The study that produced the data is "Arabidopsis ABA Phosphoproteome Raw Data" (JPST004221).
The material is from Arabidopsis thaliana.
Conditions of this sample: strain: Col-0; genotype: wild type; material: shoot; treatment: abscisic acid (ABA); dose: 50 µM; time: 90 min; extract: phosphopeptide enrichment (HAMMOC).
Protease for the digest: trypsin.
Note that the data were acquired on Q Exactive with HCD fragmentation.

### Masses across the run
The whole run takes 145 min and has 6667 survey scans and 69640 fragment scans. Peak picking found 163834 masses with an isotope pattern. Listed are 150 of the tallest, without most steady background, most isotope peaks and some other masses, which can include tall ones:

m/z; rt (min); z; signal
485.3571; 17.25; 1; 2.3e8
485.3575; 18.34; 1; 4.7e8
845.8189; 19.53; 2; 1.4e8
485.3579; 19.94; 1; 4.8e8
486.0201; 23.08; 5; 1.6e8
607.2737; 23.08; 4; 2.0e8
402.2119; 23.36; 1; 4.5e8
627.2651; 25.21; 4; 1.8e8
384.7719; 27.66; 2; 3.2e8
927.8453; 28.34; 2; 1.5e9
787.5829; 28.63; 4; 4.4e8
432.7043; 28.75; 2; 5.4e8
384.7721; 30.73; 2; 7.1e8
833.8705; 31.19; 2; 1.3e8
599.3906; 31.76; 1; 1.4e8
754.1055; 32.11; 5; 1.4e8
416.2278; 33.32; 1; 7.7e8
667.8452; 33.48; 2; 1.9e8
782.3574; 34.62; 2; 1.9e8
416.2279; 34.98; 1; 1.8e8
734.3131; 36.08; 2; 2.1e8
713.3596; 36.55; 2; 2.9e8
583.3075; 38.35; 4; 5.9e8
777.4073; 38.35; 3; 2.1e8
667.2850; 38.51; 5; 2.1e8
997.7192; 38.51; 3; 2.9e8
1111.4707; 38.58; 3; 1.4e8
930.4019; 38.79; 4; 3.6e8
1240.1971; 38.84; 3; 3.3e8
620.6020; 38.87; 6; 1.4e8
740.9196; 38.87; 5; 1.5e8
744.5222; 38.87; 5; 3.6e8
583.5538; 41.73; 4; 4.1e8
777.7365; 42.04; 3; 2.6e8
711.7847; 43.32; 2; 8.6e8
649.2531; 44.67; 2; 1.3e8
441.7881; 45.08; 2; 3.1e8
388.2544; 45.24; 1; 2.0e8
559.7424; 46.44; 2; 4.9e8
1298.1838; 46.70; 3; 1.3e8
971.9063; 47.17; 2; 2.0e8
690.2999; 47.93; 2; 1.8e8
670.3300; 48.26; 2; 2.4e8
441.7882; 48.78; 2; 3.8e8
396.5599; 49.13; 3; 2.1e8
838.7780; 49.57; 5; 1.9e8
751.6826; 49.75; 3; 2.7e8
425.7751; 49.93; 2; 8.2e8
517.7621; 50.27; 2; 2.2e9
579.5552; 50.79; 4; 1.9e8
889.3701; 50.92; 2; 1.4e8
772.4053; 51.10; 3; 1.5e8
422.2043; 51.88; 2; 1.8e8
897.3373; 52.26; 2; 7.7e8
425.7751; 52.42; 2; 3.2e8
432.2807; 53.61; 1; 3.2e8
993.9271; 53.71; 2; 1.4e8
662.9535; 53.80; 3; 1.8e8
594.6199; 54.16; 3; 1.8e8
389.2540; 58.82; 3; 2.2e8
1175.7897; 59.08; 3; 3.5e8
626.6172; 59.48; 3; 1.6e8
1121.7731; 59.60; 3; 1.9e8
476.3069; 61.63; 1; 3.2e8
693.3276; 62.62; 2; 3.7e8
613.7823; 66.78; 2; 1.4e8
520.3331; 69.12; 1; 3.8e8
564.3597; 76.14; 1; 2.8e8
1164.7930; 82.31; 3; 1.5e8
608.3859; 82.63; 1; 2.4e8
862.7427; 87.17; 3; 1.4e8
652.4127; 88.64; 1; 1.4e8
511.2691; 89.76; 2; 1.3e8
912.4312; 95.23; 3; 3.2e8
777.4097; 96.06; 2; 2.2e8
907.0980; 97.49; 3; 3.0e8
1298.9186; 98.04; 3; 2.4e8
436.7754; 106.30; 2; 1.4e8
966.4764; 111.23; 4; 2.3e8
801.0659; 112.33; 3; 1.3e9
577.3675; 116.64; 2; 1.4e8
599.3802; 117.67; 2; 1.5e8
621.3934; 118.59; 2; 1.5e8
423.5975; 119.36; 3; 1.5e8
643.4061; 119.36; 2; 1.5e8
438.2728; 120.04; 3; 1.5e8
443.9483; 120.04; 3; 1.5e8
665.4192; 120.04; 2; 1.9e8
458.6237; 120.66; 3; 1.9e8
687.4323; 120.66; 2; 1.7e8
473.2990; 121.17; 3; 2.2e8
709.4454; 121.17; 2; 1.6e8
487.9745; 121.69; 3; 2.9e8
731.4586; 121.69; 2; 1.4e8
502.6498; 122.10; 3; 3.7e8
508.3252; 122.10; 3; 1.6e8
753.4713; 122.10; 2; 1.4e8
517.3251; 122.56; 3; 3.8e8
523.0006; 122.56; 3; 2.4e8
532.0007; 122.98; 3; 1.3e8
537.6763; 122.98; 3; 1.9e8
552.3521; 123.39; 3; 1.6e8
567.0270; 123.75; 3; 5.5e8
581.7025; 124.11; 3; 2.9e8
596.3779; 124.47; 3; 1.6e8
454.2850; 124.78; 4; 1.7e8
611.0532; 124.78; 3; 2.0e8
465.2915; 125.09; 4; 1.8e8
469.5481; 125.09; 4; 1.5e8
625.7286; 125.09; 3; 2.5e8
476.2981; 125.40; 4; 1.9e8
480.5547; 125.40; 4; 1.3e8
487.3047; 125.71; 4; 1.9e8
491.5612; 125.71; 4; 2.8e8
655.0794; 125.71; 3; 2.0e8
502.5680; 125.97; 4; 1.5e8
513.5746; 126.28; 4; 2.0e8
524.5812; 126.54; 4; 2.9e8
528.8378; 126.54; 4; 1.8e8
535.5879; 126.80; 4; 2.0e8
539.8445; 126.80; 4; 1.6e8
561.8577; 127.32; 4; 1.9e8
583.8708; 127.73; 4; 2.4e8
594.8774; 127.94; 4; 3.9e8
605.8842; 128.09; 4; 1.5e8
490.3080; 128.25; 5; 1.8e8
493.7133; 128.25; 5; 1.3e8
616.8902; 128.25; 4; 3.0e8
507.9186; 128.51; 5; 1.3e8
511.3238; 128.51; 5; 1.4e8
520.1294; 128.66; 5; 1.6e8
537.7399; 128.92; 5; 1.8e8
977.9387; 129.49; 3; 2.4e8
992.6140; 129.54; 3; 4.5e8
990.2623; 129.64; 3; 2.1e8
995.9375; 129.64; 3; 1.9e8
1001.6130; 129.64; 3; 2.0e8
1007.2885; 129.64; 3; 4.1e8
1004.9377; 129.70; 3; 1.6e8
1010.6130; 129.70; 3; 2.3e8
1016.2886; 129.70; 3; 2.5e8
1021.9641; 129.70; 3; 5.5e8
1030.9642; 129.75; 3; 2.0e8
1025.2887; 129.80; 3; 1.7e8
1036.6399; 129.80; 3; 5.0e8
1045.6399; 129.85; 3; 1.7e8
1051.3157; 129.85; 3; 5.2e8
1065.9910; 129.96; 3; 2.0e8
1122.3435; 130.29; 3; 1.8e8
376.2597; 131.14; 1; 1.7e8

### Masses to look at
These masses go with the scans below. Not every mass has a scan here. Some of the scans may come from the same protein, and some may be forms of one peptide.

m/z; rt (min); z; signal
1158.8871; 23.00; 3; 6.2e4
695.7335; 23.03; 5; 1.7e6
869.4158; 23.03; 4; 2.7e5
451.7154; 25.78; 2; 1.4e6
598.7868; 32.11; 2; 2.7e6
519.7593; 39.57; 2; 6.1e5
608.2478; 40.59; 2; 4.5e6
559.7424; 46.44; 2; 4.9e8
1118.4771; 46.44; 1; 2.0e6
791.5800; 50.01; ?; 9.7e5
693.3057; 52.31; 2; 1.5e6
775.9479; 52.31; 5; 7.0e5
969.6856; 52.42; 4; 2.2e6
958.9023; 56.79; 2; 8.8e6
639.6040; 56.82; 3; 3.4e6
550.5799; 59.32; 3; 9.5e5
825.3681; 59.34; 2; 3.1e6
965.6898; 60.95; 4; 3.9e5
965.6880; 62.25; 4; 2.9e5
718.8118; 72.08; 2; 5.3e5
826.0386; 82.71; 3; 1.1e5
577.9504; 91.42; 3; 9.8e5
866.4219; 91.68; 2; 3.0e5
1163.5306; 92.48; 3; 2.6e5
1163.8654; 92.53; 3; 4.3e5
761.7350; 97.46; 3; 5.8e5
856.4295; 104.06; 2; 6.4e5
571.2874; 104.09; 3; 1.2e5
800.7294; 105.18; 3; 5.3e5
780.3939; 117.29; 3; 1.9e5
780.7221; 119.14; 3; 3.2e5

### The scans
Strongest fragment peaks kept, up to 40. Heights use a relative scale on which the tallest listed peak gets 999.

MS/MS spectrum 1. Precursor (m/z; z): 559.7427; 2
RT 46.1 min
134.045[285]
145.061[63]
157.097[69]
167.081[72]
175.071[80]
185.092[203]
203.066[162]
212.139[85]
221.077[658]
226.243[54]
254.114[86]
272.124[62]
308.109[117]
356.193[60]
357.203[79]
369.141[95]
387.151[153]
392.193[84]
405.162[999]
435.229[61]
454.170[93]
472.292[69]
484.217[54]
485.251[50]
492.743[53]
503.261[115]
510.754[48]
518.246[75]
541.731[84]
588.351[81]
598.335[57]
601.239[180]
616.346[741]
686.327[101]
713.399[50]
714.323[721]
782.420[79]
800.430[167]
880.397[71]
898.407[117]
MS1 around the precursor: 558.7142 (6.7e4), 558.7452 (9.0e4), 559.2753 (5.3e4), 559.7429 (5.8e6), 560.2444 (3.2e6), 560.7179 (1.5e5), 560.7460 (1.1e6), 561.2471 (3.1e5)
Interpreted peaks:
134.05: y1 +D
221.08: y2 +S
308.11: y3 +S
405.16: y4 +P
518.25: y5 +L
145.06: b2 +SG
454.17: b4 +T[Phospho]K
601.24: b5 +F
714.32: b6 +L
898.41: b8 +PS
203.07: y2-H2O
387.15: y4-H2O
356.19: b4-H3PO4
503.26: b5-H3PO4
616.35: b6-H3PO4
713.40: b7-H3PO4
357.20: b7-H3PO4++
800.43: b8-H3PO4
880.40: b8-H2O
484.22: b9-H2O++
686.33: a6
510.75: precursor-H3PO4++
157.10: internal-PS-CO
167.08: internal-PS-H2O
175.07: internal-SS
185.09: internal-PS
254.11: internal-PSS-H2O
272.12: internal-PSS
Plausible peptides:
1. SGT[Phospho]KFLPSSD	85%
2. S[Phospho]GTKFLPSSD	10%

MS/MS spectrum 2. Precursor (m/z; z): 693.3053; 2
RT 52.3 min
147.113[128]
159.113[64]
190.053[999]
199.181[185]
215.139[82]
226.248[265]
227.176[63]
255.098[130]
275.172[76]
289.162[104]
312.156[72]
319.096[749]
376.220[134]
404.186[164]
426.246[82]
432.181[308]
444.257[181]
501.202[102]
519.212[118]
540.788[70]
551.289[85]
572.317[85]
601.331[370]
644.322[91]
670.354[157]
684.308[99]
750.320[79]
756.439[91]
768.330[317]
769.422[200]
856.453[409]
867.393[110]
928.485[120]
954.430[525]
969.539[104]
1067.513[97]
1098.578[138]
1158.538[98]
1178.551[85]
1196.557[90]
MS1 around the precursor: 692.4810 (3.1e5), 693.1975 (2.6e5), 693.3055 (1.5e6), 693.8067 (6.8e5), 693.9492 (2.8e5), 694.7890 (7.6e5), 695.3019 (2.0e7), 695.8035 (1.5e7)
Interpreted peaks:
147.11: y1 +K
275.17: y2 +Q
376.22: y3 +T
601.33: y5 +PQ
768.33: y6 +S[Phospho]
867.39: y7 +V
954.43: y8 +S
1067.51: y9 +L
1196.56: y10 +E
190.05: b1 +[Acetyl]-M[Oxidation]
319.10: b2 +E
432.18: b3 +L
519.21: b4 +S
670.35: y6-H3PO4
750.32: y6-H2O
769.42: y7-H3PO4
856.45: y8-H3PO4
969.54: y9-H3PO4
1098.58: y10-H3PO4
1178.55: y10-H2O
255.10: b2-CH4SO
501.20: b4-H2O
404.19: a3
644.32: precursor-H3PO4++
Plausible peptides:
1. [Acetyl]-M[Oxidation]ELSVS[Phospho]PQTQK	99%

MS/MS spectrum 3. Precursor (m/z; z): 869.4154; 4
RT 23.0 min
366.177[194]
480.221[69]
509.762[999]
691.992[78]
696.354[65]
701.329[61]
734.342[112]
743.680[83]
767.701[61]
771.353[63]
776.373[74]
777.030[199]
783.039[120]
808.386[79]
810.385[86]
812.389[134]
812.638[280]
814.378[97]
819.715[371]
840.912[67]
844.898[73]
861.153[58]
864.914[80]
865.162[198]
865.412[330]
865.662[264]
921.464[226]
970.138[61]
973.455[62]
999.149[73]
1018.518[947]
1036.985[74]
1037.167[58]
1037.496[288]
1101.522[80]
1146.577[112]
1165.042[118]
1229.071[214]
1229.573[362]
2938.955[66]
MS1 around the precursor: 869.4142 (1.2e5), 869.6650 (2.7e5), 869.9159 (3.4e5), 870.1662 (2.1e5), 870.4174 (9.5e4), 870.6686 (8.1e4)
Interpreted peaks:
696.35: y5
921.46: y7 +PQ
1018.52: y8 +P
509.76: y8++
1146.58: y9 +Q
970.14: y23+++
999.15: y24+++ +S
1037.17: y25+++ +N
812.39: y26++++ +H
366.18: b3 +DLH
480.22: b4 +N
844.90: b14++
1036.99: b17++ +QQQ
734.34: b18+++ +Q
1165.04: b19++ +Q
777.03: b19+++
1229.07: b20++ +Q
819.72: b20+++
864.91: precursor-H2O++++
865.16: precursor-NH3++++
812.64: y26++++ 13C
865.41: precursor-NH3++++ 13C
865.66: precursor-NH3++++ 13C2
1229.57: b20++ 13C
Plausible peptides:
1. DLHNSGFLQHHQHHQQQQQQPPQQQQHR	90%

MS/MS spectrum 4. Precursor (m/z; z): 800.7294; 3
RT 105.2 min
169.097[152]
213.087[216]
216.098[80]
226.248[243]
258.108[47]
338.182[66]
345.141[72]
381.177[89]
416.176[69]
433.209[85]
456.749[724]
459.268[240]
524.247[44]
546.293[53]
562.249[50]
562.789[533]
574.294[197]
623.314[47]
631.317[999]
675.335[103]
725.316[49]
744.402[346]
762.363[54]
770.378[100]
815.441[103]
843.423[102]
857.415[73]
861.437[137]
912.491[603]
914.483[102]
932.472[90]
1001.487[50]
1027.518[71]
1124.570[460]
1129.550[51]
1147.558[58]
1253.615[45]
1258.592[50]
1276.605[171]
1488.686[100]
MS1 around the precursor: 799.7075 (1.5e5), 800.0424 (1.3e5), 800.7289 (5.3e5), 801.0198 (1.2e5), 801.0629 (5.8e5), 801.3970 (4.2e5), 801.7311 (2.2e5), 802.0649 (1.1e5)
Interpreted peaks:
459.27: y5
574.29: y6 +N[Deamidated]
631.32: y7 +G
744.40: y8 +L
815.44: y9 +A
912.49: y10 +P
456.75: y10++
1027.52: y11 +D
1124.57: y12 +P
562.79: y12++
1253.62: y13 +E
770.38: y16++ +ASQ
433.21: b4
546.29: b5 +L
675.34: b6 +E
762.36: b7 +S
861.44: b8 +V
932.47: b9 +A
1147.56: b11 +SQ
1276.61: b12 +E
1488.69: b14 +PD
843.42: b8-H2O
1001.49: b10-H2O
1129.55: b11-H2O
1258.59: b12-H2O
169.10: internal-PA
213.09: internal-PD
216.10: internal-SQ
258.11: internal-QE
345.14: internal-SQE
381.18: internal-PDPA
416.18: internal-ASQE
Plausible peptides:
1. LGFDLESVASQEPDPALGN[Deamidated]GGLGR	99%

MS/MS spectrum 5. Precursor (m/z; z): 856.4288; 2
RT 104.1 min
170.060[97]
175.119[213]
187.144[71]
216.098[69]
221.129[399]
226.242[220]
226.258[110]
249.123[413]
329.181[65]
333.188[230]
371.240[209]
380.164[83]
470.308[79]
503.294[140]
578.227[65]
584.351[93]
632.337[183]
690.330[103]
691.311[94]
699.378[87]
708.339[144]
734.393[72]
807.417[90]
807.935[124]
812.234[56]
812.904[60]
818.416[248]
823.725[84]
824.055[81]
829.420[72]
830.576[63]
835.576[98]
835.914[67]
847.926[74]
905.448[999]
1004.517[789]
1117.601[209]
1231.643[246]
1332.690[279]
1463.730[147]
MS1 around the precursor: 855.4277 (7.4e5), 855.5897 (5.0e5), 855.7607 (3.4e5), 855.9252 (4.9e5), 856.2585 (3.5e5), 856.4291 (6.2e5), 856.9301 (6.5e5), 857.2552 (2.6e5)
Interpreted peaks:
175.12: y1 +R
333.19: y3 +SA
503.29: y5 +AV
632.34: y6 +E
818.42: y7 +W
905.45: y8 +S
1004.52: y9 +V
1117.60: y10 +L
1231.64: y11 +N
1332.69: y12 +T
1463.73: y13 +M
249.12: b2 +TF
380.16: b3 +M
708.34: b6 +TNL
578.23: b5-NH3
690.33: b6-H2O
691.31: b6-NH3
221.13: a2
216.10: internal-TN
329.18: internal-TNL
Plausible peptides:
1. TFMTNLVSWEAVSAR	99%

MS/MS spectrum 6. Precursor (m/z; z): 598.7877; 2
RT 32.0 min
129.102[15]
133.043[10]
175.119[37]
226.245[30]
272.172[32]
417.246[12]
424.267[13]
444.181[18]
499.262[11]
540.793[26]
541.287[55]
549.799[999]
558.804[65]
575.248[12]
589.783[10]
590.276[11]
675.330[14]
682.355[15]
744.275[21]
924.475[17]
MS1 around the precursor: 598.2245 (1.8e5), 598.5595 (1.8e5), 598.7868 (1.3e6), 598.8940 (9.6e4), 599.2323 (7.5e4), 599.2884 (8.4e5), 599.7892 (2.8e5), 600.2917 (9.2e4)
Interpreted peaks:
175.12: y1 +R
417.25: y3 +LE
675.33: y5 +EE
424.27: b4-H3PO4
682.36: b6-H3PO4
924.48: b8-H3PO4
549.80: precursor-H3PO4++
589.78: precursor-H2O++
590.28: precursor-NH3++
Plausible peptides:
1. RVVS[Phospho]EELER	90%

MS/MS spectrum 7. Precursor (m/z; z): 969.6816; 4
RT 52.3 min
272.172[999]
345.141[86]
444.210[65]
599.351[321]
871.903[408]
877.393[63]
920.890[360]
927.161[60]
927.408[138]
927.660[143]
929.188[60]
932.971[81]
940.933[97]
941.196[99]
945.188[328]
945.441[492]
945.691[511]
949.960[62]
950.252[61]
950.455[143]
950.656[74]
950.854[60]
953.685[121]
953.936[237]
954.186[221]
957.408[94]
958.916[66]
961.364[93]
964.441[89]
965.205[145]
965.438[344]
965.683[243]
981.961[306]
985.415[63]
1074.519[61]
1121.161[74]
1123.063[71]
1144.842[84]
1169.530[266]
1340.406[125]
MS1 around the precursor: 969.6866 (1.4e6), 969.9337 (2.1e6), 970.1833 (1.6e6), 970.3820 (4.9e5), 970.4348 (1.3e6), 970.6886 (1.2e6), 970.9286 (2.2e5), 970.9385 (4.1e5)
Interpreted peaks:
272.17: y2 +PR
985.42: y8
981.96: y18++
1074.52: y20++ +GK
1121.16: y31+++
1144.84: y32+++ +A
927.16: y35++++ +SDA
444.21: b5
957.41: b19++
964.44: b29+++
932.97: y18-H3PO4++
949.96: y18-CH4SO++
945.19: precursor-H3PO4++++
953.69: precursor-CH4SO++++
345.14: internal-SEQ
927.41: y35++++ 13C
927.66: y35++++ 13C2
945.44: precursor-H3PO4++++ 13C
945.69: precursor-H3PO4++++ 13C2
953.94: precursor-CH4SO++++ 13C
954.19: precursor-CH4SO++++ 13C2
Plausible peptides:
1. VASDAADESEHSSEQGQGKPLANSLSSAHLQSM[Oxidation]GT[Phospho]PR	50%
2. VASDAADESEHSSEQGQGKPLANSLSSAHLQS[Phospho]M[Oxidation]GTPR	10%
3. anything else	40%

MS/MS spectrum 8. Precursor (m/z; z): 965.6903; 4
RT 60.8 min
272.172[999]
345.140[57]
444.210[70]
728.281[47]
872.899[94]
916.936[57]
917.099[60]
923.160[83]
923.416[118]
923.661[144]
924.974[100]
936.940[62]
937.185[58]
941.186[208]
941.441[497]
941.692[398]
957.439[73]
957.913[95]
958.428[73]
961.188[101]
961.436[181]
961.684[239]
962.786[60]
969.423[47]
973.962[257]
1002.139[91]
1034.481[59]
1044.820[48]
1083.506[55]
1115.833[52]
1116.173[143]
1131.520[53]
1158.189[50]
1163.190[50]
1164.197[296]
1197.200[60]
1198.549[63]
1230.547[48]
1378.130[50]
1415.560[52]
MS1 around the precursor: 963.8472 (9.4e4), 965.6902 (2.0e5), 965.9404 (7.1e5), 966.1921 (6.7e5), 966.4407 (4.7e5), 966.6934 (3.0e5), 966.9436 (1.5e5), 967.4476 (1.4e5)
Interpreted peaks:
272.17: y2 +PR
728.28: y6
969.42: y8 +LQ
973.96: y18++
1034.48: y29+++
1115.83: y31+++ +DE
1163.19: y33+++ +AA
1230.55: y35+++ +SD
923.16: y35++++
444.21: b5
1415.56: b14
1002.14: b30+++
1044.82: b31+++ +Q
924.97: y18-H3PO4++
941.19: precursor-H3PO4++++
961.19: precursor-H2O++++
961.44: precursor-NH3++++
345.14: internal-SEQ
923.42: y35++++ 13C
923.66: y35++++ 13C2
941.44: precursor-H3PO4++++ 13C
941.69: precursor-H3PO4++++ 13C2
961.68: precursor-NH3++++ 13C
1116.17: y31+++ 13C
Plausible peptides:
1. VASDAADESEHSSEQGQGKPLANSLSSAHLQSMGT[Phospho]PR	75%
2. VASDAADESEHSSEQGQGKPLANSLSSAHLQS[Phospho]MGTPR	15%

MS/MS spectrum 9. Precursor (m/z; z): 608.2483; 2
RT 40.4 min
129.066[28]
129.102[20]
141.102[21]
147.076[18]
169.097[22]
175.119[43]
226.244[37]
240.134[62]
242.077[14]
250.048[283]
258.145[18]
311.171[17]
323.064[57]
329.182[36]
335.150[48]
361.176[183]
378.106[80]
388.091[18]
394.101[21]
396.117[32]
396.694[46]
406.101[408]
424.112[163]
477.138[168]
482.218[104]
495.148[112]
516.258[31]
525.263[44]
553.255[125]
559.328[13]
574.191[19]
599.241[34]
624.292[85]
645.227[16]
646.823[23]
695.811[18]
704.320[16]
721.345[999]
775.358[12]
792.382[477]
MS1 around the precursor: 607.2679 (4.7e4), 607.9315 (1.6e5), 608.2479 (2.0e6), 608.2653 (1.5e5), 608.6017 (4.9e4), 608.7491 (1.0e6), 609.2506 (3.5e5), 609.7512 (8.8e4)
Interpreted peaks:
175.12: y1 +R
335.15: y2 +C[Carbamidomethyl]
721.35: y5 +SWL
361.18: y5++
495.15: b4
704.32: y5-NH3
477.14: b4-H2O
599.24: precursor-H2O++
Plausible peptides:
1. T[Phospho]PSESWLC[Carbamidomethyl]R	70%
2. TPS[Phospho]ESWLC[Carbamidomethyl]R	10%
3. anything else	20%

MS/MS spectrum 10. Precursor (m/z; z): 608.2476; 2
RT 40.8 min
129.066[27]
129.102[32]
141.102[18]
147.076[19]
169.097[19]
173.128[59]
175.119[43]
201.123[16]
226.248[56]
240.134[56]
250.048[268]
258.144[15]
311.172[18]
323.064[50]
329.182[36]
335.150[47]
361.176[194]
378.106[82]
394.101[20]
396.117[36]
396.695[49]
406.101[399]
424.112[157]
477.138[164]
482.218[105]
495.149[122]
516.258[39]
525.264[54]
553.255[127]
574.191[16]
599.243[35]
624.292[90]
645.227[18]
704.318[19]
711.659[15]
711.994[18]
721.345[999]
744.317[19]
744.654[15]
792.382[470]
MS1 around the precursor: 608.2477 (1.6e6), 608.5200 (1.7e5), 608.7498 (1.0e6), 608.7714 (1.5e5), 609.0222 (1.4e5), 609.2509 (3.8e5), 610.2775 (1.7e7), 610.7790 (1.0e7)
Interpreted peaks:
175.12: y1 +R
335.15: y2 +C[Carbamidomethyl]
721.35: y5 +SWL
361.18: y5++
495.15: b4
704.32: y5-NH3
477.14: b4-H2O
599.24: precursor-H2O++
Plausible peptides:
1. T[Phospho]PSESWLC[Carbamidomethyl]R	65%
2. TPS[Phospho]ESWLC[Carbamidomethyl]R	10%
3. anything else	25%

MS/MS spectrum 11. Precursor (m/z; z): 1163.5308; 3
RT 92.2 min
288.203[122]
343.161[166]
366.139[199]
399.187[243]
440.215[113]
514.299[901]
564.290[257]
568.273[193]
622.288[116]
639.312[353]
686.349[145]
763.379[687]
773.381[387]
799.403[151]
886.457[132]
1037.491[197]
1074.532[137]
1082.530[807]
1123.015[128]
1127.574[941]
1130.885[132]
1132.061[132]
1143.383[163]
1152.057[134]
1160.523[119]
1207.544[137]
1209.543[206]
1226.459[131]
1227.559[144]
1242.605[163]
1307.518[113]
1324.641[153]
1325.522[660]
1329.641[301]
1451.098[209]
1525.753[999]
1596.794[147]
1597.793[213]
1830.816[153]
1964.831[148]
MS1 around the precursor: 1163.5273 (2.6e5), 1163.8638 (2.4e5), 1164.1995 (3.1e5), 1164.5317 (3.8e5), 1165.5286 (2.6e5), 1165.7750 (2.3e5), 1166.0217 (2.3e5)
Interpreted peaks:
288.20: y2 +LR
514.30: y4 +PE
686.35: y6 +GD
773.38: y7 +S
886.46: y8 +I
1127.57: y11 +PGS
564.29: y11++
1242.61: y12 +D
1329.64: y13 +S
1525.75: y15 +PV
763.38: y15++
1596.79: y16 +A
1082.53: y21++
1132.06: y22++ +V
343.16: b4
440.22: b5 +P
1226.46: b13
1325.52: b14 +V
1227.56: b14-H3PO4
1307.52: b14-H2O
399.19: internal-PVSD
568.27: internal-PIDNQ
639.31: internal-PIDNQA
1597.79: y16 13C
Plausible peptides:
1. AAAEPASS[Phospho]SSASEVPIDNQAPVSDPGSISGDPELR	25%
2. AAAEPAS[Phospho]SSSASEVPIDNQAPVSDPGSISGDPELR	20%
3. AAAEPASSS[Phospho]SASEVPIDNQAPVSDPGSISGDPELR	20%
4. AAAEPASSSS[Phospho]ASEVPIDNQAPVSDPGSISGDPELR	15%
5. anything else	20%

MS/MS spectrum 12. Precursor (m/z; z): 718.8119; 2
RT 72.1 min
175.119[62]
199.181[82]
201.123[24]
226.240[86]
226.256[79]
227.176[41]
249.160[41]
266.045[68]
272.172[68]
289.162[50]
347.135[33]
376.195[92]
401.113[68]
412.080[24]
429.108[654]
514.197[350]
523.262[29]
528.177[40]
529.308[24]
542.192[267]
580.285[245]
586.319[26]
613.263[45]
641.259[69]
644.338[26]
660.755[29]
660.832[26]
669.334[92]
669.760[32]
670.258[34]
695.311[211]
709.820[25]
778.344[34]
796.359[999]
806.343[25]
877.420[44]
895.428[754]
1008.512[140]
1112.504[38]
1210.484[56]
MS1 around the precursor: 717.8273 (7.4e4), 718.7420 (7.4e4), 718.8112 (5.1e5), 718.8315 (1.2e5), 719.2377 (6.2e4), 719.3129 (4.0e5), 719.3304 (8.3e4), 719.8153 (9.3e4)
Interpreted peaks:
175.12: y1 +R
289.16: y3 +GG
376.20: y4 +S
523.26: y5 +F
580.29: y6 +G
695.31: y7 +D
796.36: y8 +T
895.43: y9 +V
1008.51: y10 +I
266.05: b2 +NC[Trioxidation]
429.11: b3 +Y
542.19: b4 +I
641.26: b5 +V
778.34: y8-H2O
877.42: y9-H2O
412.08: b3-NH3
401.11: a3
514.20: a4
613.26: a5
201.12: internal-VT
Plausible peptides:
1. NC[Trioxidation]YIVTDGFSGGR	90%

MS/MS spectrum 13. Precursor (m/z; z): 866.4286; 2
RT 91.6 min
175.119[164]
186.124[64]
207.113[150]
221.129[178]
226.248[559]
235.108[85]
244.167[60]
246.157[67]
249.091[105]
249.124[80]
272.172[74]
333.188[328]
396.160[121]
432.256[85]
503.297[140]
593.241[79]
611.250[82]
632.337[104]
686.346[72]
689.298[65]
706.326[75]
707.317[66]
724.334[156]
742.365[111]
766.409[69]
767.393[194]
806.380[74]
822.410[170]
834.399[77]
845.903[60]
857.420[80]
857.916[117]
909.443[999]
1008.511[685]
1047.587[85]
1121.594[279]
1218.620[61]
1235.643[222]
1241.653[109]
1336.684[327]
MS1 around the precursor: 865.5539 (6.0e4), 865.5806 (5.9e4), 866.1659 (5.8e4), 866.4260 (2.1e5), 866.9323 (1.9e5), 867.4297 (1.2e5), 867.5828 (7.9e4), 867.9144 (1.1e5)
Against scan 5, this peptide measures about 20.00 Da heavier. Shared peaks include scan 5's b2, y1, y3, y5 and y6.
Interpreted peaks:
175.12: y1 +R
246.16: y2 +A
333.19: y3 +S
432.26: y4 +V
503.30: y5 +A
632.34: y6 +E
822.41: y7 +W[Trp->Kynurenin]
909.44: y8 +S
1008.51: y9 +V
1121.59: y10 +L
1235.64: y11 +N
1336.68: y12 +T
742.37: y13++ +M[Oxidation]
249.12: b2 +TF
396.16: b3 +M[Oxidation]
611.25: b5 +TN
724.33: b6 +L
1218.62: y11-NH3
593.24: b5-H2O
706.33: b6-H2O
806.38: b7-NH3
221.13: a2
857.42: precursor-H2O++
857.92: precursor-NH3++
249.09: internal-M[Oxidation]T
Plausible peptides:
1. TFM[Oxidation]TNLVSW[Trp->Kynurenin]EAVSAR	90%

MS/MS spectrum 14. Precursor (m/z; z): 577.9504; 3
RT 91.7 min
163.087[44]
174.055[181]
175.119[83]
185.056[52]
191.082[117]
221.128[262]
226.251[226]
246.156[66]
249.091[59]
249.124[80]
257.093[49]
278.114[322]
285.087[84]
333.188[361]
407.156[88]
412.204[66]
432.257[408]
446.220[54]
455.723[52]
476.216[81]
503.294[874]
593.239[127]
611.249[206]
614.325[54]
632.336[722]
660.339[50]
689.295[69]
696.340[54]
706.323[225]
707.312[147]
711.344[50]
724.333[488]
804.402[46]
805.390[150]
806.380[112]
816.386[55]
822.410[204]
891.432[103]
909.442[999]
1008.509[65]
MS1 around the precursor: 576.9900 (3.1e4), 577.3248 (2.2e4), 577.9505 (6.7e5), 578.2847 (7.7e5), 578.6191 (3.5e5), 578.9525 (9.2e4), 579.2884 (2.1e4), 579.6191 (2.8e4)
The same neutral mass as scan 13, at another charge and at about the same time. The peaks in common include scan 13's y2, y3, y4, y5, y6, y7, y8 and y9.
Interpreted peaks:
175.12: y1 +R
246.16: y2 +A
333.19: y3 +S
432.26: y4 +V
503.29: y5 +A
632.34: y6 +E
822.41: y7 +W[Trp->Kynurenin]
909.44: y8 +S
1008.51: y9 +V
249.12: b2 +TF
611.25: b5 +M[Oxidation]TN
724.33: b6 +L
614.33: y6-H2O
804.40: y7-H2O
891.43: y8-H2O
446.22: y8-H2O++
660.34: y12-NH3++
593.24: b5-H2O
706.32: b6-H2O
707.31: b6-NH3
805.39: b7-H2O
806.38: b7-NH3
221.13: a2
696.34: a6
249.09: internal-M[Oxidation]T
278.11: internal-SW[Trp->Kynurenin]
407.16: internal-SW[Trp->Kynurenin]E
476.22: internal-M[Oxidation]TNL
Plausible peptides:
1. TFM[Oxidation]TNLVSW[Trp->Kynurenin]EAVSAR	90%

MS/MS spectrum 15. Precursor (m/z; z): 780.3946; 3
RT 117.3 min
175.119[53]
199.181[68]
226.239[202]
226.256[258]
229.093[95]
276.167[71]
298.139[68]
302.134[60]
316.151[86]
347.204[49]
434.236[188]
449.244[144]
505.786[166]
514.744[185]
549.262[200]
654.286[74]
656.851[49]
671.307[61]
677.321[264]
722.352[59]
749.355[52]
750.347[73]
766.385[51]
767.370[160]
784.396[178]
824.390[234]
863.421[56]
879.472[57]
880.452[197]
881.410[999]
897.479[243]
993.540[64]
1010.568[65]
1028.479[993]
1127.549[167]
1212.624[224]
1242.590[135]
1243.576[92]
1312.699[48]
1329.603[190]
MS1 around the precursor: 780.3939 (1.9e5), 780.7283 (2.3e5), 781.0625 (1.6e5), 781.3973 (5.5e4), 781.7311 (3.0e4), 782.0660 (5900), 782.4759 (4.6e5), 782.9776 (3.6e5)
Interpreted peaks:
175.12: y1 +R
276.17: y2 +T
347.20: y3 +A
434.24: y4 +S
549.26: y5 +D
677.32: y6 +Q
824.39: y7 +F
881.41: y8 +G
1028.48: y9 +F
514.74: y9++
1127.55: y10 +V
1329.60: y12 +SD
229.09: b2 +NN
671.31: b7
784.40: b8 +L
897.48: b9 +L
1010.57: b10 +L
1212.62: b12 +SD
654.29: b7-NH3
766.39: b8-H2O
767.37: b8-NH3
879.47: b9-H2O
880.45: b9-NH3
993.54: b10-NH3
298.14: internal-LSD-H2O
302.13: internal-SDV
316.15: internal-LSD
Plausible peptides:
1. NNNGTGLLLLSDVFGFQDSATR	99%

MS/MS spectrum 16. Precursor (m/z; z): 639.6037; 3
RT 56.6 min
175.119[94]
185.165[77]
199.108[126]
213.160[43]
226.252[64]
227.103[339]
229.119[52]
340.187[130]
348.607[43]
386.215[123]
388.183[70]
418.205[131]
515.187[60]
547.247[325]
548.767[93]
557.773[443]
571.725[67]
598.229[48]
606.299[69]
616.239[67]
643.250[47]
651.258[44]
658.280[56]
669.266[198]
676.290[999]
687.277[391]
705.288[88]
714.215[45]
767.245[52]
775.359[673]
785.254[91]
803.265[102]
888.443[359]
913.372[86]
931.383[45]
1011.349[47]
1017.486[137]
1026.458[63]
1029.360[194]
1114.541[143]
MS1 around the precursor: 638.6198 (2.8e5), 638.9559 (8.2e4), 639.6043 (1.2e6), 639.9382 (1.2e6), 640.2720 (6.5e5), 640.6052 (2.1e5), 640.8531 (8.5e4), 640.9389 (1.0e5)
Interpreted peaks:
175.12: y1 +R
418.21: y3 +NE
547.25: y4 +E
676.29: y5 +E
775.36: y6 +V
388.18: y6++
888.44: y7 +L
1017.49: y8 +E
1114.54: y9 +P
557.77: y9++
803.27: b7
1029.36: b9 +PE
658.28: y5-H2O
548.77: y9-H2O++
714.22: b6-H2O
705.29: b7-H3PO4
785.25: b7-H2O
931.38: b9-H3PO4
1011.35: b9-H2O
185.17: internal-LV-CO
199.11: internal-PE-CO
213.16: internal-LV
227.10: internal-PE
229.12: internal-VE
340.19: internal-PEL
Plausible peptides:
1. TTS[Phospho]C[Carbamidomethyl]TTAPELVEENER	40%
2. TT[Phospho]SC[Carbamidomethyl]TTAPELVEENER	25%
3. T[Phospho]TSC[Carbamidomethyl]TTAPELVEENER	20%
4. TTSC[Carbamidomethyl]T[Phospho]TAPELVEENER	10%

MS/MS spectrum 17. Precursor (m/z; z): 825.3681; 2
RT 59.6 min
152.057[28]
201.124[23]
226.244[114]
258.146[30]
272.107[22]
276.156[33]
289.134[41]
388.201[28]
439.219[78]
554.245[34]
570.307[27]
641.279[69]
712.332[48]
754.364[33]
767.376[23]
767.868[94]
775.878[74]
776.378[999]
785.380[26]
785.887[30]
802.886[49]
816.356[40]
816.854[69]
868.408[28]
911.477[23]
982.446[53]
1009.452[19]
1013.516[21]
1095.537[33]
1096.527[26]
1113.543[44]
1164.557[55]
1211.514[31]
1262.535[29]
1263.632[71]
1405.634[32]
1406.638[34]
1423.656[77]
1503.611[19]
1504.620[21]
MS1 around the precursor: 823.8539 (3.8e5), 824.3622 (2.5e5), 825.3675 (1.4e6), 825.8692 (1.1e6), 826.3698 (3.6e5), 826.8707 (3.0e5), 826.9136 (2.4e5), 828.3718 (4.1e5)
Interpreted peaks:
276.16: y2 +EK
439.22: y3 +Y
554.25: y4 +D
641.28: y5 +S
754.36: y6 +L
868.41: y7 +N
982.45: y8 +N
1095.54: y9 +L
1262.54: y10 +S[Phospho]
289.13: b2 +KC[Carbamidomethyl]
388.20: b3 +V
1009.45: b8
1211.51: b10 +SD
1503.61: b12 +YE
258.15: y2-H2O
1164.56: y10-H3PO4
1263.63: y11-H3PO4
1423.66: y12-H3PO4
1504.62: y12-NH3
712.33: y12-H3PO4++
272.11: b2-NH3
570.31: b5-H3PO4
911.48: b8-H3PO4
1113.54: b10-H3PO4
1405.63: b12-H3PO4
776.38: precursor-H3PO4++
816.36: precursor-H2O++
816.85: precursor-NH3++
201.12: internal-LS
1406.64: b12-H3PO4 13C
Plausible peptides:
1. KC[Carbamidomethyl]VS[Phospho]LNNLSDYEK	99%

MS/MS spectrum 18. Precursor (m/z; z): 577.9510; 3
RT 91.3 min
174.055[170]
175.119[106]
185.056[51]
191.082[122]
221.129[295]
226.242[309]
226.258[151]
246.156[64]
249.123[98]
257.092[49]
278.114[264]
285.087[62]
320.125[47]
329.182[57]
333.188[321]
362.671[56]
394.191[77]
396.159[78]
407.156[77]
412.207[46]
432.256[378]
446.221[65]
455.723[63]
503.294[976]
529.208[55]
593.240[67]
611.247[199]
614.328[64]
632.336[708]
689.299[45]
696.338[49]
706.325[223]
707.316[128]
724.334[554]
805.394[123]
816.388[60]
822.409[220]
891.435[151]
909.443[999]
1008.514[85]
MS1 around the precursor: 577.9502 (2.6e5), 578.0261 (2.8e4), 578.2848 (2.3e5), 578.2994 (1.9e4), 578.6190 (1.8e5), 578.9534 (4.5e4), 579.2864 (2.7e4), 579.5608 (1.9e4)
Same precursor as scan 14 and at about the same time. Recurring here: that scan's y2, y3, y4, y5, y6, y7, y8 and y9.
Interpreted peaks:
175.12: y1 +R
246.16: y2 +A
333.19: y3 +S
432.26: y4 +V
503.29: y5 +A
632.34: y6 +E
822.41: y7 +W[Trp->Kynurenin]
909.44: y8 +S
1008.51: y9 +V
249.12: b2 +TF
396.16: b3 +M[Oxidation]
611.25: b5 +TN
724.33: b6 +L
614.33: y6-H2O
891.44: y8-H2O
446.22: y8-H2O++
593.24: b5-H2O
706.33: b6-H2O
805.39: b7-H2O
221.13: a2
696.34: a6
278.11: internal-SW[Trp->Kynurenin]
320.13: internal-W[Trp->Kynurenin]E
329.18: internal-TNL
407.16: internal-SW[Trp->Kynurenin]E
Plausible peptides:
1. TFM[Oxidation]TNLVSW[Trp->Kynurenin]EAVSAR	90%

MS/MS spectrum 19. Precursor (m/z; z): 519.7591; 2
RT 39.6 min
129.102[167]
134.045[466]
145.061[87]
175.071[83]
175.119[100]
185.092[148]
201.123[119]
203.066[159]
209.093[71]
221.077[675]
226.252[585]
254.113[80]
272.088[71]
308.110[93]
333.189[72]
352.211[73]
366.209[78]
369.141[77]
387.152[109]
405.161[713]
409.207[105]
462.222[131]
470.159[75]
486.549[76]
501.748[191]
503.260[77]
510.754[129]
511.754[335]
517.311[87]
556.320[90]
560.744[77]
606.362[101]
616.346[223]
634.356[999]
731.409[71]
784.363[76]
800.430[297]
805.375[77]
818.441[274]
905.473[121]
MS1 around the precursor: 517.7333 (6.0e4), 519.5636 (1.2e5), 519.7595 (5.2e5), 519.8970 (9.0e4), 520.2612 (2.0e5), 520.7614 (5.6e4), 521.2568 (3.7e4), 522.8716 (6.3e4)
Against scan 1, this peptide measures about 79.97 Da lighter. Shared peaks include scan 1's b2, y1, y2, y3 and y4. Moved by the same mass: that scan's b6 to 634.36, b8 to 818.44.
Interpreted peaks:
134.05: y1 +D
221.08: y2 +S
308.11: y3 +S
405.16: y4 +P
145.06: b2 +SG
634.36: b6
731.41: b7 +P
366.21: b7++
818.44: b8 +S
905.47: b9 +S
203.07: y2-H2O
387.15: y4-H2O
503.26: b5-H2O
616.35: b6-H2O
800.43: b8-H2O
606.36: a6
510.75: precursor-H2O++
175.07: internal-SS
185.09: internal-PS
Plausible peptides:
1. SGTKFLPSSD	99%

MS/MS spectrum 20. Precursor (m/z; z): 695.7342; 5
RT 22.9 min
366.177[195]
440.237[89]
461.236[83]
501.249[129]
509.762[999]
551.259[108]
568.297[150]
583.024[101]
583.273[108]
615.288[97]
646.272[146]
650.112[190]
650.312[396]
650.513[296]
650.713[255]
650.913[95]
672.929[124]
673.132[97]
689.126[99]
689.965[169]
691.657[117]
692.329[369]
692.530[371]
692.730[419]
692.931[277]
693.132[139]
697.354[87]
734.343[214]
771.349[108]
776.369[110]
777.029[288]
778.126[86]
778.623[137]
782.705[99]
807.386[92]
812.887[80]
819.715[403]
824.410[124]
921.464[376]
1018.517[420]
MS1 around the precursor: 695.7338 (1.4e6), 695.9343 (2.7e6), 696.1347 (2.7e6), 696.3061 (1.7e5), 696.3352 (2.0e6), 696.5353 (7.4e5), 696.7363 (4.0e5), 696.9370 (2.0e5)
Same neutral mass as scan 3, in a different charge state and at about the same time. Shared peaks include scan 3's b3, b18+++, b19+++, b20+++, y7, y8 and y8++.
Interpreted peaks:
440.24: y3 +QHR
568.30: y4 +Q
824.41: y6 +QQ
921.46: y7 +P
461.24: y7++
1018.52: y8 +P
509.76: y8++
650.11: y26^5
366.18: b3 +DLH
771.35: b7
776.37: b13++
691.66: b17+++
734.34: b18+++ +Q
777.03: b19+++ +Q
819.72: b20+++ +Q
807.39: y6-NH3
501.25: y8-NH3++
692.33: precursor-NH3^5
650.31: y26^5 13C
650.51: y26^5 13C2
650.71: y26^5 13C3
692.53: precursor-NH3^5 13C
692.73: precursor-NH3^5 13C2
692.93: precursor-NH3^5 13C3
Plausible peptides:
1. DLHNSGFLQHHQHHQQQQQQPPQQQQHR	90%

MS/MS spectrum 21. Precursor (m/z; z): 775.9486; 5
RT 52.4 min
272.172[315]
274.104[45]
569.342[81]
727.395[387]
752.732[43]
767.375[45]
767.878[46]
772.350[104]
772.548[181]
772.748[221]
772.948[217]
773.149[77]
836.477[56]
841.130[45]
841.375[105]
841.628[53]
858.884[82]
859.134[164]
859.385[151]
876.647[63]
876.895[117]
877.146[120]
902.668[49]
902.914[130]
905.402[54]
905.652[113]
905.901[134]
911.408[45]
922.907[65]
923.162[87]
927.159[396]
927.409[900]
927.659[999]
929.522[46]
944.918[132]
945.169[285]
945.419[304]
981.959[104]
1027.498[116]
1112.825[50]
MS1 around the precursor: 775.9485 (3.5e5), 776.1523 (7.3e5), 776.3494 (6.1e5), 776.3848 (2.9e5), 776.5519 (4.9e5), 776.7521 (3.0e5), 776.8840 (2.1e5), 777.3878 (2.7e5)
Interpreted peaks:
272.17: y2 +PR
841.38: y15++
876.90: y16++ +A
981.96: y18++ +PL
772.35: precursor-H2O^5
772.55: precursor-NH3^5
772.75: precursor-NH3^5 13C
772.95: precursor-NH3^5 13C2
773.15: precursor-NH3^5 13C3
Plausible peptides:
1. VASDAADESEHSSEQGQGKPLANSLSSAHLQSM[Oxidation]GT[Phospho]PR	35%
2. VASDAADESEHSSEQGQGKPLANSLSSAHLQS[Phospho]M[Oxidation]GTPR	20%
3. anything else	45%

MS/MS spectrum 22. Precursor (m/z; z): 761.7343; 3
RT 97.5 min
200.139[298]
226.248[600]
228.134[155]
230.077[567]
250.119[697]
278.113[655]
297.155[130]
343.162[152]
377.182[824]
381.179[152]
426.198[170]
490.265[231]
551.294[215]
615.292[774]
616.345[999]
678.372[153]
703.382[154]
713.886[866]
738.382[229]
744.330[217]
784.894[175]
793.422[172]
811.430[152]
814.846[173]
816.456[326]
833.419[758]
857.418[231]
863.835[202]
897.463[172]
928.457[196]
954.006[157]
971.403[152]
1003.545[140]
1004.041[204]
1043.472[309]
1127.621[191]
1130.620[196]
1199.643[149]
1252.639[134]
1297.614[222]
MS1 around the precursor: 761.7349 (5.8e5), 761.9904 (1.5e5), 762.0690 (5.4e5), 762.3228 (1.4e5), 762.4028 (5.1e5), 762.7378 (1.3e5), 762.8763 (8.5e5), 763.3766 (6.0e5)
Interpreted peaks:
381.18: y3 +M[Oxidation]SK
615.29: y5 +PH
744.33: y6 +E
857.42: y7 +L
928.46: y8 +A
1043.47: y9 +D
784.89: y14++
833.42: y15++ +P
897.46: y16++ +K
954.01: y17++ +L
1003.55: y18++ +V
278.11: b2 +NY
377.18: b3 +V
490.27: b4 +L
1127.62: b10
678.37: b12++ +LD
713.89: b13++ +A
551.29: y5-CH4SO
793.42: y7-CH4SO
250.12: a2
1004.04: y18++ 13C
Plausible peptides:
1. NYVLKPPPFALDALEPHM[Oxidation]SK	99%

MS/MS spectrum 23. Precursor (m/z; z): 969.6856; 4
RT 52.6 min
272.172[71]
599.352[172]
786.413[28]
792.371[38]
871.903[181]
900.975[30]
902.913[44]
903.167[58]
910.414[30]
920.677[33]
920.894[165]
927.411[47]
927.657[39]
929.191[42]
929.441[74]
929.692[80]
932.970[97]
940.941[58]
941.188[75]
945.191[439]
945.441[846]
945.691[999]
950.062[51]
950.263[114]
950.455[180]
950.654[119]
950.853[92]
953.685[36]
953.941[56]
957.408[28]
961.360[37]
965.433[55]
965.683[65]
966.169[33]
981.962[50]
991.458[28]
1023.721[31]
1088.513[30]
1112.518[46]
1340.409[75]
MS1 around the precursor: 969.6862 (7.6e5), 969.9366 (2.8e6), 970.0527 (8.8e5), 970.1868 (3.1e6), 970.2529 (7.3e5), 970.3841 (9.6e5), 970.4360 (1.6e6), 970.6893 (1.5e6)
Interpreted peaks:
272.17: y2 +PR
981.96: y18++
957.41: b19++
792.37: y15-H3PO4++
932.97: y18-H3PO4++
945.19: precursor-H3PO4++++
953.69: precursor-CH4SO++++
965.43: precursor-NH3++++
945.44: precursor-H3PO4++++ 13C
945.69: precursor-H3PO4++++ 13C2
953.94: precursor-CH4SO++++ 13C
965.68: precursor-NH3++++ 13C
Plausible peptides:
1. VASDAADESEHSSEQGQGKPLANSLSSAHLQSM[Oxidation]GT[Phospho]PR	15%
2. VASDAADESEHSSEQGQGKPLANSLSS[Phospho]AHLQSM[Oxidation]GTPR	15%
3. VASDAADESEHSSEQGQGKPLANSLS[Phospho]SAHLQSM[Oxidation]GTPR	10%
4. VASDAADESEHSSEQGQGKPLANSLSSAHLQS[Phospho]M[Oxidation]GTPR	10%
5. anything else	50%

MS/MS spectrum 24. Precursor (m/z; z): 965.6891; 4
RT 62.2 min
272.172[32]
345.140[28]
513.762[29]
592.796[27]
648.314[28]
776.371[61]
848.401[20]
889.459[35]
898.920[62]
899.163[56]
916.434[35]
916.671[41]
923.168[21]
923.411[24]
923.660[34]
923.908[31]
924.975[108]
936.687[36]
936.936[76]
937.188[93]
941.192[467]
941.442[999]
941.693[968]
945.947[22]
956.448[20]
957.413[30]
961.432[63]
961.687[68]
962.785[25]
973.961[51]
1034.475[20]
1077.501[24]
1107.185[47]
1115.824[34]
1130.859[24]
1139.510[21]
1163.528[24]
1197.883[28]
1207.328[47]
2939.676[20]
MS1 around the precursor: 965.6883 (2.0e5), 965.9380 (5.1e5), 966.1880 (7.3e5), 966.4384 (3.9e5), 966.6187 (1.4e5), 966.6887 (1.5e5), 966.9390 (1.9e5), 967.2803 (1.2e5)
Interpreted peaks:
272.17: y2 +PR
648.31: y6
776.37: y7 +Q
889.46: y8 +L
513.76: y9++ +H
592.80: y11++ +SA
973.96: y18++
1034.48: y29+++
1115.82: y31+++ +DE
1139.51: y32+++ +A
957.41: b19++
916.43: y17-H2O++
924.98: y18-H3PO4++
941.19: precursor-H3PO4++++
961.43: precursor-NH3++++
345.14: internal-SEQ
941.44: precursor-H3PO4++++ 13C
941.69: precursor-H3PO4++++ 13C2
961.69: precursor-NH3++++ 13C
Plausible peptides:
1. VASDAADESEHSSEQGQGKPLANS[Phospho]LSSAHLQSMGTPR	40%
2. VASDAADESEHSSEQGQGKPLANSLS[Phospho]SAHLQSMGTPR	40%
3. anything else	20%

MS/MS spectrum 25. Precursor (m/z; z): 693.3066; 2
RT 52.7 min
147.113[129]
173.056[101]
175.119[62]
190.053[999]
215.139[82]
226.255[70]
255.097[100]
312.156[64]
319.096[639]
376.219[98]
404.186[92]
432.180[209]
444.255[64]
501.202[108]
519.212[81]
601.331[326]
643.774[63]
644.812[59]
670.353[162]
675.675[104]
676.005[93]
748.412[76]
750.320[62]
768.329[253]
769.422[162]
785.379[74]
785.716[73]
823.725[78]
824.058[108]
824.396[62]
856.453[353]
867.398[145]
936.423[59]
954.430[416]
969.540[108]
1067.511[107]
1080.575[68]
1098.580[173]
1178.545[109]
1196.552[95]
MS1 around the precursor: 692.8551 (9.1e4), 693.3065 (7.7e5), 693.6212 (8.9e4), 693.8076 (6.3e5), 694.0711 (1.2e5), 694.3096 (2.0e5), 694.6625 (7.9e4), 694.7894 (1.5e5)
The same precursor as scan 2 and at about the same time. Recurring here: scan 2's y1, y3, y5, y6, y7, y8, y9 and y10.
Interpreted peaks:
147.11: y1 +K
376.22: y3 +TQ
601.33: y5 +PQ
768.33: y6 +S[Phospho]
867.40: y7 +V
954.43: y8 +S
1067.51: y9 +L
1196.55: y10 +E
190.05: b1 +[Acetyl]-M[Oxidation]
319.10: b2 +E
432.18: b3 +L
519.21: b4 +S
670.35: y6-H3PO4
750.32: y6-H2O
769.42: y7-H3PO4
856.45: y8-H3PO4
936.42: y8-H2O
969.54: y9-H3PO4
1098.58: y10-H3PO4
1178.55: y10-H2O
255.10: b2-CH4SO
501.20: b4-H2O
404.19: a3
Plausible peptides:
1. [Acetyl]-M[Oxidation]ELSVS[Phospho]PQTQK	99%

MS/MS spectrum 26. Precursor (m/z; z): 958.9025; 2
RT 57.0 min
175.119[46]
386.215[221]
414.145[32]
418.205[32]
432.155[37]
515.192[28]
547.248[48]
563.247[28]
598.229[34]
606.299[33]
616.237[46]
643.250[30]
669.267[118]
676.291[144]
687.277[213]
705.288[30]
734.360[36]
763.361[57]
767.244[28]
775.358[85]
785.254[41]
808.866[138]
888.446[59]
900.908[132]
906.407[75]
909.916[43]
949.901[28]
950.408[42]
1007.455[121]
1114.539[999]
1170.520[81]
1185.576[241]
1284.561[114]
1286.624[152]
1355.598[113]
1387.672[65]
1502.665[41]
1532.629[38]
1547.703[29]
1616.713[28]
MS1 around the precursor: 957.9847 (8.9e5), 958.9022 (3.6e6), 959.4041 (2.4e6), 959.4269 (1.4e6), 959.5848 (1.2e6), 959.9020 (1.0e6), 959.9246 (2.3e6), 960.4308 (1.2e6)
Interpreted peaks:
175.12: y1 +R
418.21: y3 +NE
547.25: y4 +E
676.29: y5 +E
775.36: y6 +V
888.45: y7 +L
1114.54: y9 +PE
1185.58: y10 +A
1286.62: y11 +T
1387.67: y12 +T
1547.70: y13 +C[Carbamidomethyl]
1616.71: y14-H3PO4
808.87: y14-H3PO4++
432.16: b4-H3PO4
705.29: b7-H3PO4
785.25: b7-H2O
909.92: precursor-H3PO4++
949.90: precursor-H2O++
950.41: precursor-H2O++ 13C
Plausible peptides:
1. TTS[Phospho]C[Carbamidomethyl]TTAPELVEENER	85%
2. T[Phospho]TSC[Carbamidomethyl]TTAPELVEENER	5%
3. TT[Phospho]SC[Carbamidomethyl]TTAPELVEENER	5%

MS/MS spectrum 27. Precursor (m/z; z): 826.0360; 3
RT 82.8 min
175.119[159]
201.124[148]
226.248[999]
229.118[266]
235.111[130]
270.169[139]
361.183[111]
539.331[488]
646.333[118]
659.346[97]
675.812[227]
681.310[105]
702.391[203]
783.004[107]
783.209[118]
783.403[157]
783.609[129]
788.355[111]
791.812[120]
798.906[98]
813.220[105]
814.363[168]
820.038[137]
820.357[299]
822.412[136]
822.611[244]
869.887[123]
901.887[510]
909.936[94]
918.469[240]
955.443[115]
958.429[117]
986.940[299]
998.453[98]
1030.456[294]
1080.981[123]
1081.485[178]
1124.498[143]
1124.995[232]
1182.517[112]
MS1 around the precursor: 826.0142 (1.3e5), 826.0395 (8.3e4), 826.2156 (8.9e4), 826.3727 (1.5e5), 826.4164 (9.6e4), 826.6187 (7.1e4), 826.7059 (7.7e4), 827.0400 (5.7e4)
Interpreted peaks:
175.12: y1 +R
361.18: y3 +GE
646.33: y5 +WV
681.31: y11++
820.36: y13++ +YD
901.89: y14++ +Y
958.43: y15++ +L
986.94: y16++ +G
1030.46: y17++ +S
1080.98: y18++ +T
1124.50: y19++ +S
229.12: b2 +LD
788.36: y13-CH4SO++
869.89: y14-CH4SO++
998.45: y17-CH4SO++
201.12: a2
820.04: precursor-H2O+++
1081.49: y18++ 13C
1125.00: y19++ 13C
Plausible peptides:
1. LDSTSGLYYDC[Carbamidomethyl]SAHM[Oxidation]IWVGER	99%

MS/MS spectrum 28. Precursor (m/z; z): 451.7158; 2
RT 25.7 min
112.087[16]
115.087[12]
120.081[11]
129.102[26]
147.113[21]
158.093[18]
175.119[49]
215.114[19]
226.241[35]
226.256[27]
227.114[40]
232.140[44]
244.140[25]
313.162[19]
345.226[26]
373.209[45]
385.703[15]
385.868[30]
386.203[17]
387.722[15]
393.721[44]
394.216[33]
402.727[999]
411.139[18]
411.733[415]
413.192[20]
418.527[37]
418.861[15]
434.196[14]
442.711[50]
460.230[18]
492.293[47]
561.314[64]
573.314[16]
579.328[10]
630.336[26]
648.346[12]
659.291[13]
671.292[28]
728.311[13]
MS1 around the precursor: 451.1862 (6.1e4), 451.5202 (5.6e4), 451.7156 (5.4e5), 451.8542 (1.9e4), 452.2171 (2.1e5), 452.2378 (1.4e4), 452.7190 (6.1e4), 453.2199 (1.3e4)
Interpreted peaks:
175.12: y1 +R
232.14: y2 +G
345.23: y3 +L
492.29: y4 +F
659.29: y5 +S[Phospho]
244.14: b2 +SR
411.14: b3 +S[Phospho]
671.29: b5 +FL
728.31: b6 +G
158.09: y1-NH3
215.11: y2-NH3
561.31: y5-H3PO4
227.11: b2-NH3
313.16: b3-H3PO4
460.23: b4-H3PO4
573.31: b5-H3PO4
630.34: b6-H3PO4
402.73: precursor-H3PO4++
442.71: precursor-H2O++
112.09: Imm-R-NH3
120.08: Imm-F
Plausible peptides:
1. SRS[Phospho]FLGR	99%

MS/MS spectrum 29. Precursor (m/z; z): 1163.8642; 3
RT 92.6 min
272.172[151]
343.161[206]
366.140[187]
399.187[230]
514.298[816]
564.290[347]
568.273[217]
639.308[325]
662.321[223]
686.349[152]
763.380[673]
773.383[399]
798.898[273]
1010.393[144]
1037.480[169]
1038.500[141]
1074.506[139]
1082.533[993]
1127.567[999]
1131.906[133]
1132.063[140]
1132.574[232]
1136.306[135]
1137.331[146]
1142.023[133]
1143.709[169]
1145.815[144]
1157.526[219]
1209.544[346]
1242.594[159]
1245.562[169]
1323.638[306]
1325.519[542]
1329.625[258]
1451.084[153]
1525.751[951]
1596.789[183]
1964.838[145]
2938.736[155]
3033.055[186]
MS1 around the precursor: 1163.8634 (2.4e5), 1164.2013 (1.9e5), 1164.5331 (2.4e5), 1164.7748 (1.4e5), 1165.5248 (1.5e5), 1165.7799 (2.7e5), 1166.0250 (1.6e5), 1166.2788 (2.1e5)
Interpreted peaks:
514.30: y4
686.35: y6 +GD
773.38: y7 +S
1127.57: y11
564.29: y11++
1242.59: y12 +D
1329.63: y13 +S
1525.75: y15 +PV
763.38: y15++
1596.79: y16 +A
798.90: y16++
1082.53: y21++
1132.06: y22++ +V
343.16: b4
1010.39: b11
1325.52: b14 +SEV
1157.53: precursor-H2O+++
399.19: internal-PVSD
568.27: internal-PIDNQ
639.31: internal-PIDNQA
1132.57: y22++ 13C
Plausible peptides:
1. AAAEPAS[Phospho]SSSASEVPIDNQAPVSDPGSISGDPELR with an M+1 precursor	25%
2. AAAEPASS[Phospho]SSASEVPIDNQAPVSDPGSISGDPELR with an M+1 precursor	25%
3. AAAEPASSS[Phospho]SASEVPIDNQAPVSDPGSISGDPELR with an M+1 precursor	20%
4. AAAEPASSSS[Phospho]ASEVPIDNQAPVSDPGSISGDPELR with an M+1 precursor	10%
5. anything else	20%

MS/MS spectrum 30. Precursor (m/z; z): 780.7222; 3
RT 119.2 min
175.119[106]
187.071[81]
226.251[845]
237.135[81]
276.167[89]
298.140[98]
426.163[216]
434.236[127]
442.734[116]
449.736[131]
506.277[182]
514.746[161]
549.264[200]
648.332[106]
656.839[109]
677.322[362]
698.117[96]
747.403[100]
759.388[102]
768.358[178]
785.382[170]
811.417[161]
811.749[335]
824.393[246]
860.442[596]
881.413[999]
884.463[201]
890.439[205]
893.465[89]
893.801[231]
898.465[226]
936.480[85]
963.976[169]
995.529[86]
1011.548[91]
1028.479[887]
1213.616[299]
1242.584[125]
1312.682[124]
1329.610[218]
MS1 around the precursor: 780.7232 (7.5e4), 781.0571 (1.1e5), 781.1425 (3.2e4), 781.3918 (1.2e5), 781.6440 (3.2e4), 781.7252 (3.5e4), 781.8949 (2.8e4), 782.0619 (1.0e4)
Compared with scan 15, the neutral mass is about 0.98 Da heavier. The peaks in common include that scan's y4, y5, y6, y7, y8, y9, y9++ and y12. Shifted by that mass: scan 15's b8 to 785.38, b9 to 898.47, b10 to 1011.55, b12 to 1213.62.
Interpreted peaks:
175.12: y1 +R
276.17: y2 +T
434.24: y4 +SA
549.26: y5 +D
677.32: y6 +Q
824.39: y7 +F
881.41: y8 +G
1028.48: y9 +F
514.75: y9++
1242.58: y11 +DV
1329.61: y12 +S
785.38: b8
898.47: b9 +L
1011.55: b10 +L
1213.62: b12 +SD
1312.68: b13 +V
768.36: b8-NH3
Plausible peptides:
1. NNN[Deamidated]GTGLLLLSDVFGFQDSATR	65%
2. NN[Deamidated]NGTGLLLLSDVFGFQDSATR	15%
3. N[Deamidated]NNGTGLLLLSDVFGFQDSATR	10%

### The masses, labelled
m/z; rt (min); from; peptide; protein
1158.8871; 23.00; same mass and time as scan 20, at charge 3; DLHNSGFLQHHQHHQQQQQQPPQQQQHR; BHLH13
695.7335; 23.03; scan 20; DLHNSGFLQHHQHHQQQQQQPPQQQQHR; BHLH13
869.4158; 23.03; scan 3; DLHNSGFLQHHQHHQQQQQQPPQQQQHR; BHLH13
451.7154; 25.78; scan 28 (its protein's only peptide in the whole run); SRS[Phospho]FLGR; DRP3A (rests on one peptide)
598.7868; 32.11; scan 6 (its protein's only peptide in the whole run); RVVS[Phospho]EELER; CBP60B (rests on one peptide)
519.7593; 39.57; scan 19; SGTKFLPSSD; CAS
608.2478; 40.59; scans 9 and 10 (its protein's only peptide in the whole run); T[Phospho]PSESWLC[Carbamidomethyl]R (uncertain); Uncharacterized protein (F4KEN8), if the peptide is right (rests on one peptide)
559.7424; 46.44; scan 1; SGT[Phospho]KFLPSSD (site uncertain); CAS
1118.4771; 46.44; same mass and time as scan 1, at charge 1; SGT[Phospho]KFLPSSD (site uncertain); CAS
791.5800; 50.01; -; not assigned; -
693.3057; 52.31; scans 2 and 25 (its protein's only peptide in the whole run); [Acetyl]-M[Oxidation]ELSVS[Phospho]PQTQK; Ankyrin repeat family protein / regulator of chromosome condensation (RCC1) family protein (F4J2C4) (rests on one peptide)
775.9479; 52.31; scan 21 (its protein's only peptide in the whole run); VASDAADESEHSSEQGQGKPLANSLSSAHLQSM[Oxidation]GT[Phospho]PR (only a guess); hypothetical protein (A0A7G2DVA8), if the peptide is right (rests on one peptide)
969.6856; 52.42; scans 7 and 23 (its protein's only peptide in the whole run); VASDAADESEHSSEQGQGKPLANSLSSAHLQSM[Oxidation]GT[Phospho]PR (only a guess); hypothetical protein (A0A7G2DVA8), if the peptide is right (rests on one peptide)
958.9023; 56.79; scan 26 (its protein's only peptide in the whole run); TTS[Phospho]C[Carbamidomethyl]TTAPELVEENER (site uncertain); HSFB2B (rests on one peptide)
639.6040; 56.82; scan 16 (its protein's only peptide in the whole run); TTS[Phospho]C[Carbamidomethyl]TTAPELVEENER (site uncertain); HSFB2B (rests on one peptide)
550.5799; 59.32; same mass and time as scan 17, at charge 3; KC[Carbamidomethyl]VS[Phospho]LNNLSDYEK; hypothetical protein (A0A178W7J9)
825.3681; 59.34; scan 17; KC[Carbamidomethyl]VS[Phospho]LNNLSDYEK; hypothetical protein (A0A178W7J9)
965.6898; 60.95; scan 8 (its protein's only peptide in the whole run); VASDAADESEHSSEQGQGKPLANSLSSAHLQSMGT[Phospho]PR (site uncertain); hypothetical protein (A0A7G2DVA8) (rests on one peptide)
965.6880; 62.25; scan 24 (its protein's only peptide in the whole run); VASDAADESEHSSEQGQGKPLANS[Phospho]LSSAHLQSMGTPR (site uncertain); hypothetical protein (A0A7G2DVA8) (rests on one peptide)
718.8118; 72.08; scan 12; NC[Trioxidation]YIVTDGFSGGR; CAS
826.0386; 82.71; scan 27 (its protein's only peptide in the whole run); LDSTSGLYYDC[Carbamidomethyl]SAHM[Oxidation]IWVGER; Phospho-2-dehydro-3-deoxyheptonate aldolase (Q9SK84) (rests on one peptide)
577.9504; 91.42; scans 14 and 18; TFM[Oxidation]TNLVSW[Trp->Kynurenin]EAVSAR; FSD1
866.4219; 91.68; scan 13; TFM[Oxidation]TNLVSW[Trp->Kynurenin]EAVSAR; FSD1
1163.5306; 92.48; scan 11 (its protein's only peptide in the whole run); AAAEPASS[Phospho]SSASEVPIDNQAPVSDPGSISGDPELR (only a guess); AAA-type ATPase family protein (F4HZ82), if the peptide is right (rests on one peptide)
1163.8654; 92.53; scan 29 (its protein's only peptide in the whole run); AAAEPAS[Phospho]SSSASEVPIDNQAPVSDPGSISGDPELR with an M+1 precursor (site uncertain); AAA-type ATPase family protein (F4HZ82) (rests on one peptide)
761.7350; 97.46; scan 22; NYVLKPPPFALDALEPHM[Oxidation]SK; FSD1
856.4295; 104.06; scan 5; TFMTNLVSWEAVSAR; FSD1
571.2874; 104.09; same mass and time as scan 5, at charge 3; TFMTNLVSWEAVSAR; FSD1
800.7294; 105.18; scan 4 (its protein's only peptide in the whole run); LGFDLESVASQEPDPALGN[Deamidated]GGLGR; PHS1 (rests on one peptide)
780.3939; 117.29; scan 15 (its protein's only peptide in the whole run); NNNGTGLLLLSDVFGFQDSATR; Carboxymethylenebutenolidase homolog (F4HYC8) (rests on one peptide)
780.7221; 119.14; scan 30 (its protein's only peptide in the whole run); NNN[Deamidated]GTGLLLLSDVFGFQDSATR (site uncertain); Carboxymethylenebutenolidase homolog (F4HYC8) (rests on one peptide)

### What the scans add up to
- Scans 1, 12 and 19: 2 peptides of Calcium sensing receptor, chloroplastic (CAS, Q9FN48). These scans cover residues 329-341 and 378-387 of its 387 residues.
- Scans 5, 13, 14, 18 and 22: 2 peptides of Superoxide dismutase [Fe] 1, chloroplastic (FSD1, P21276). These scans cover residues 10-29 and 189-203 of its 212 residues.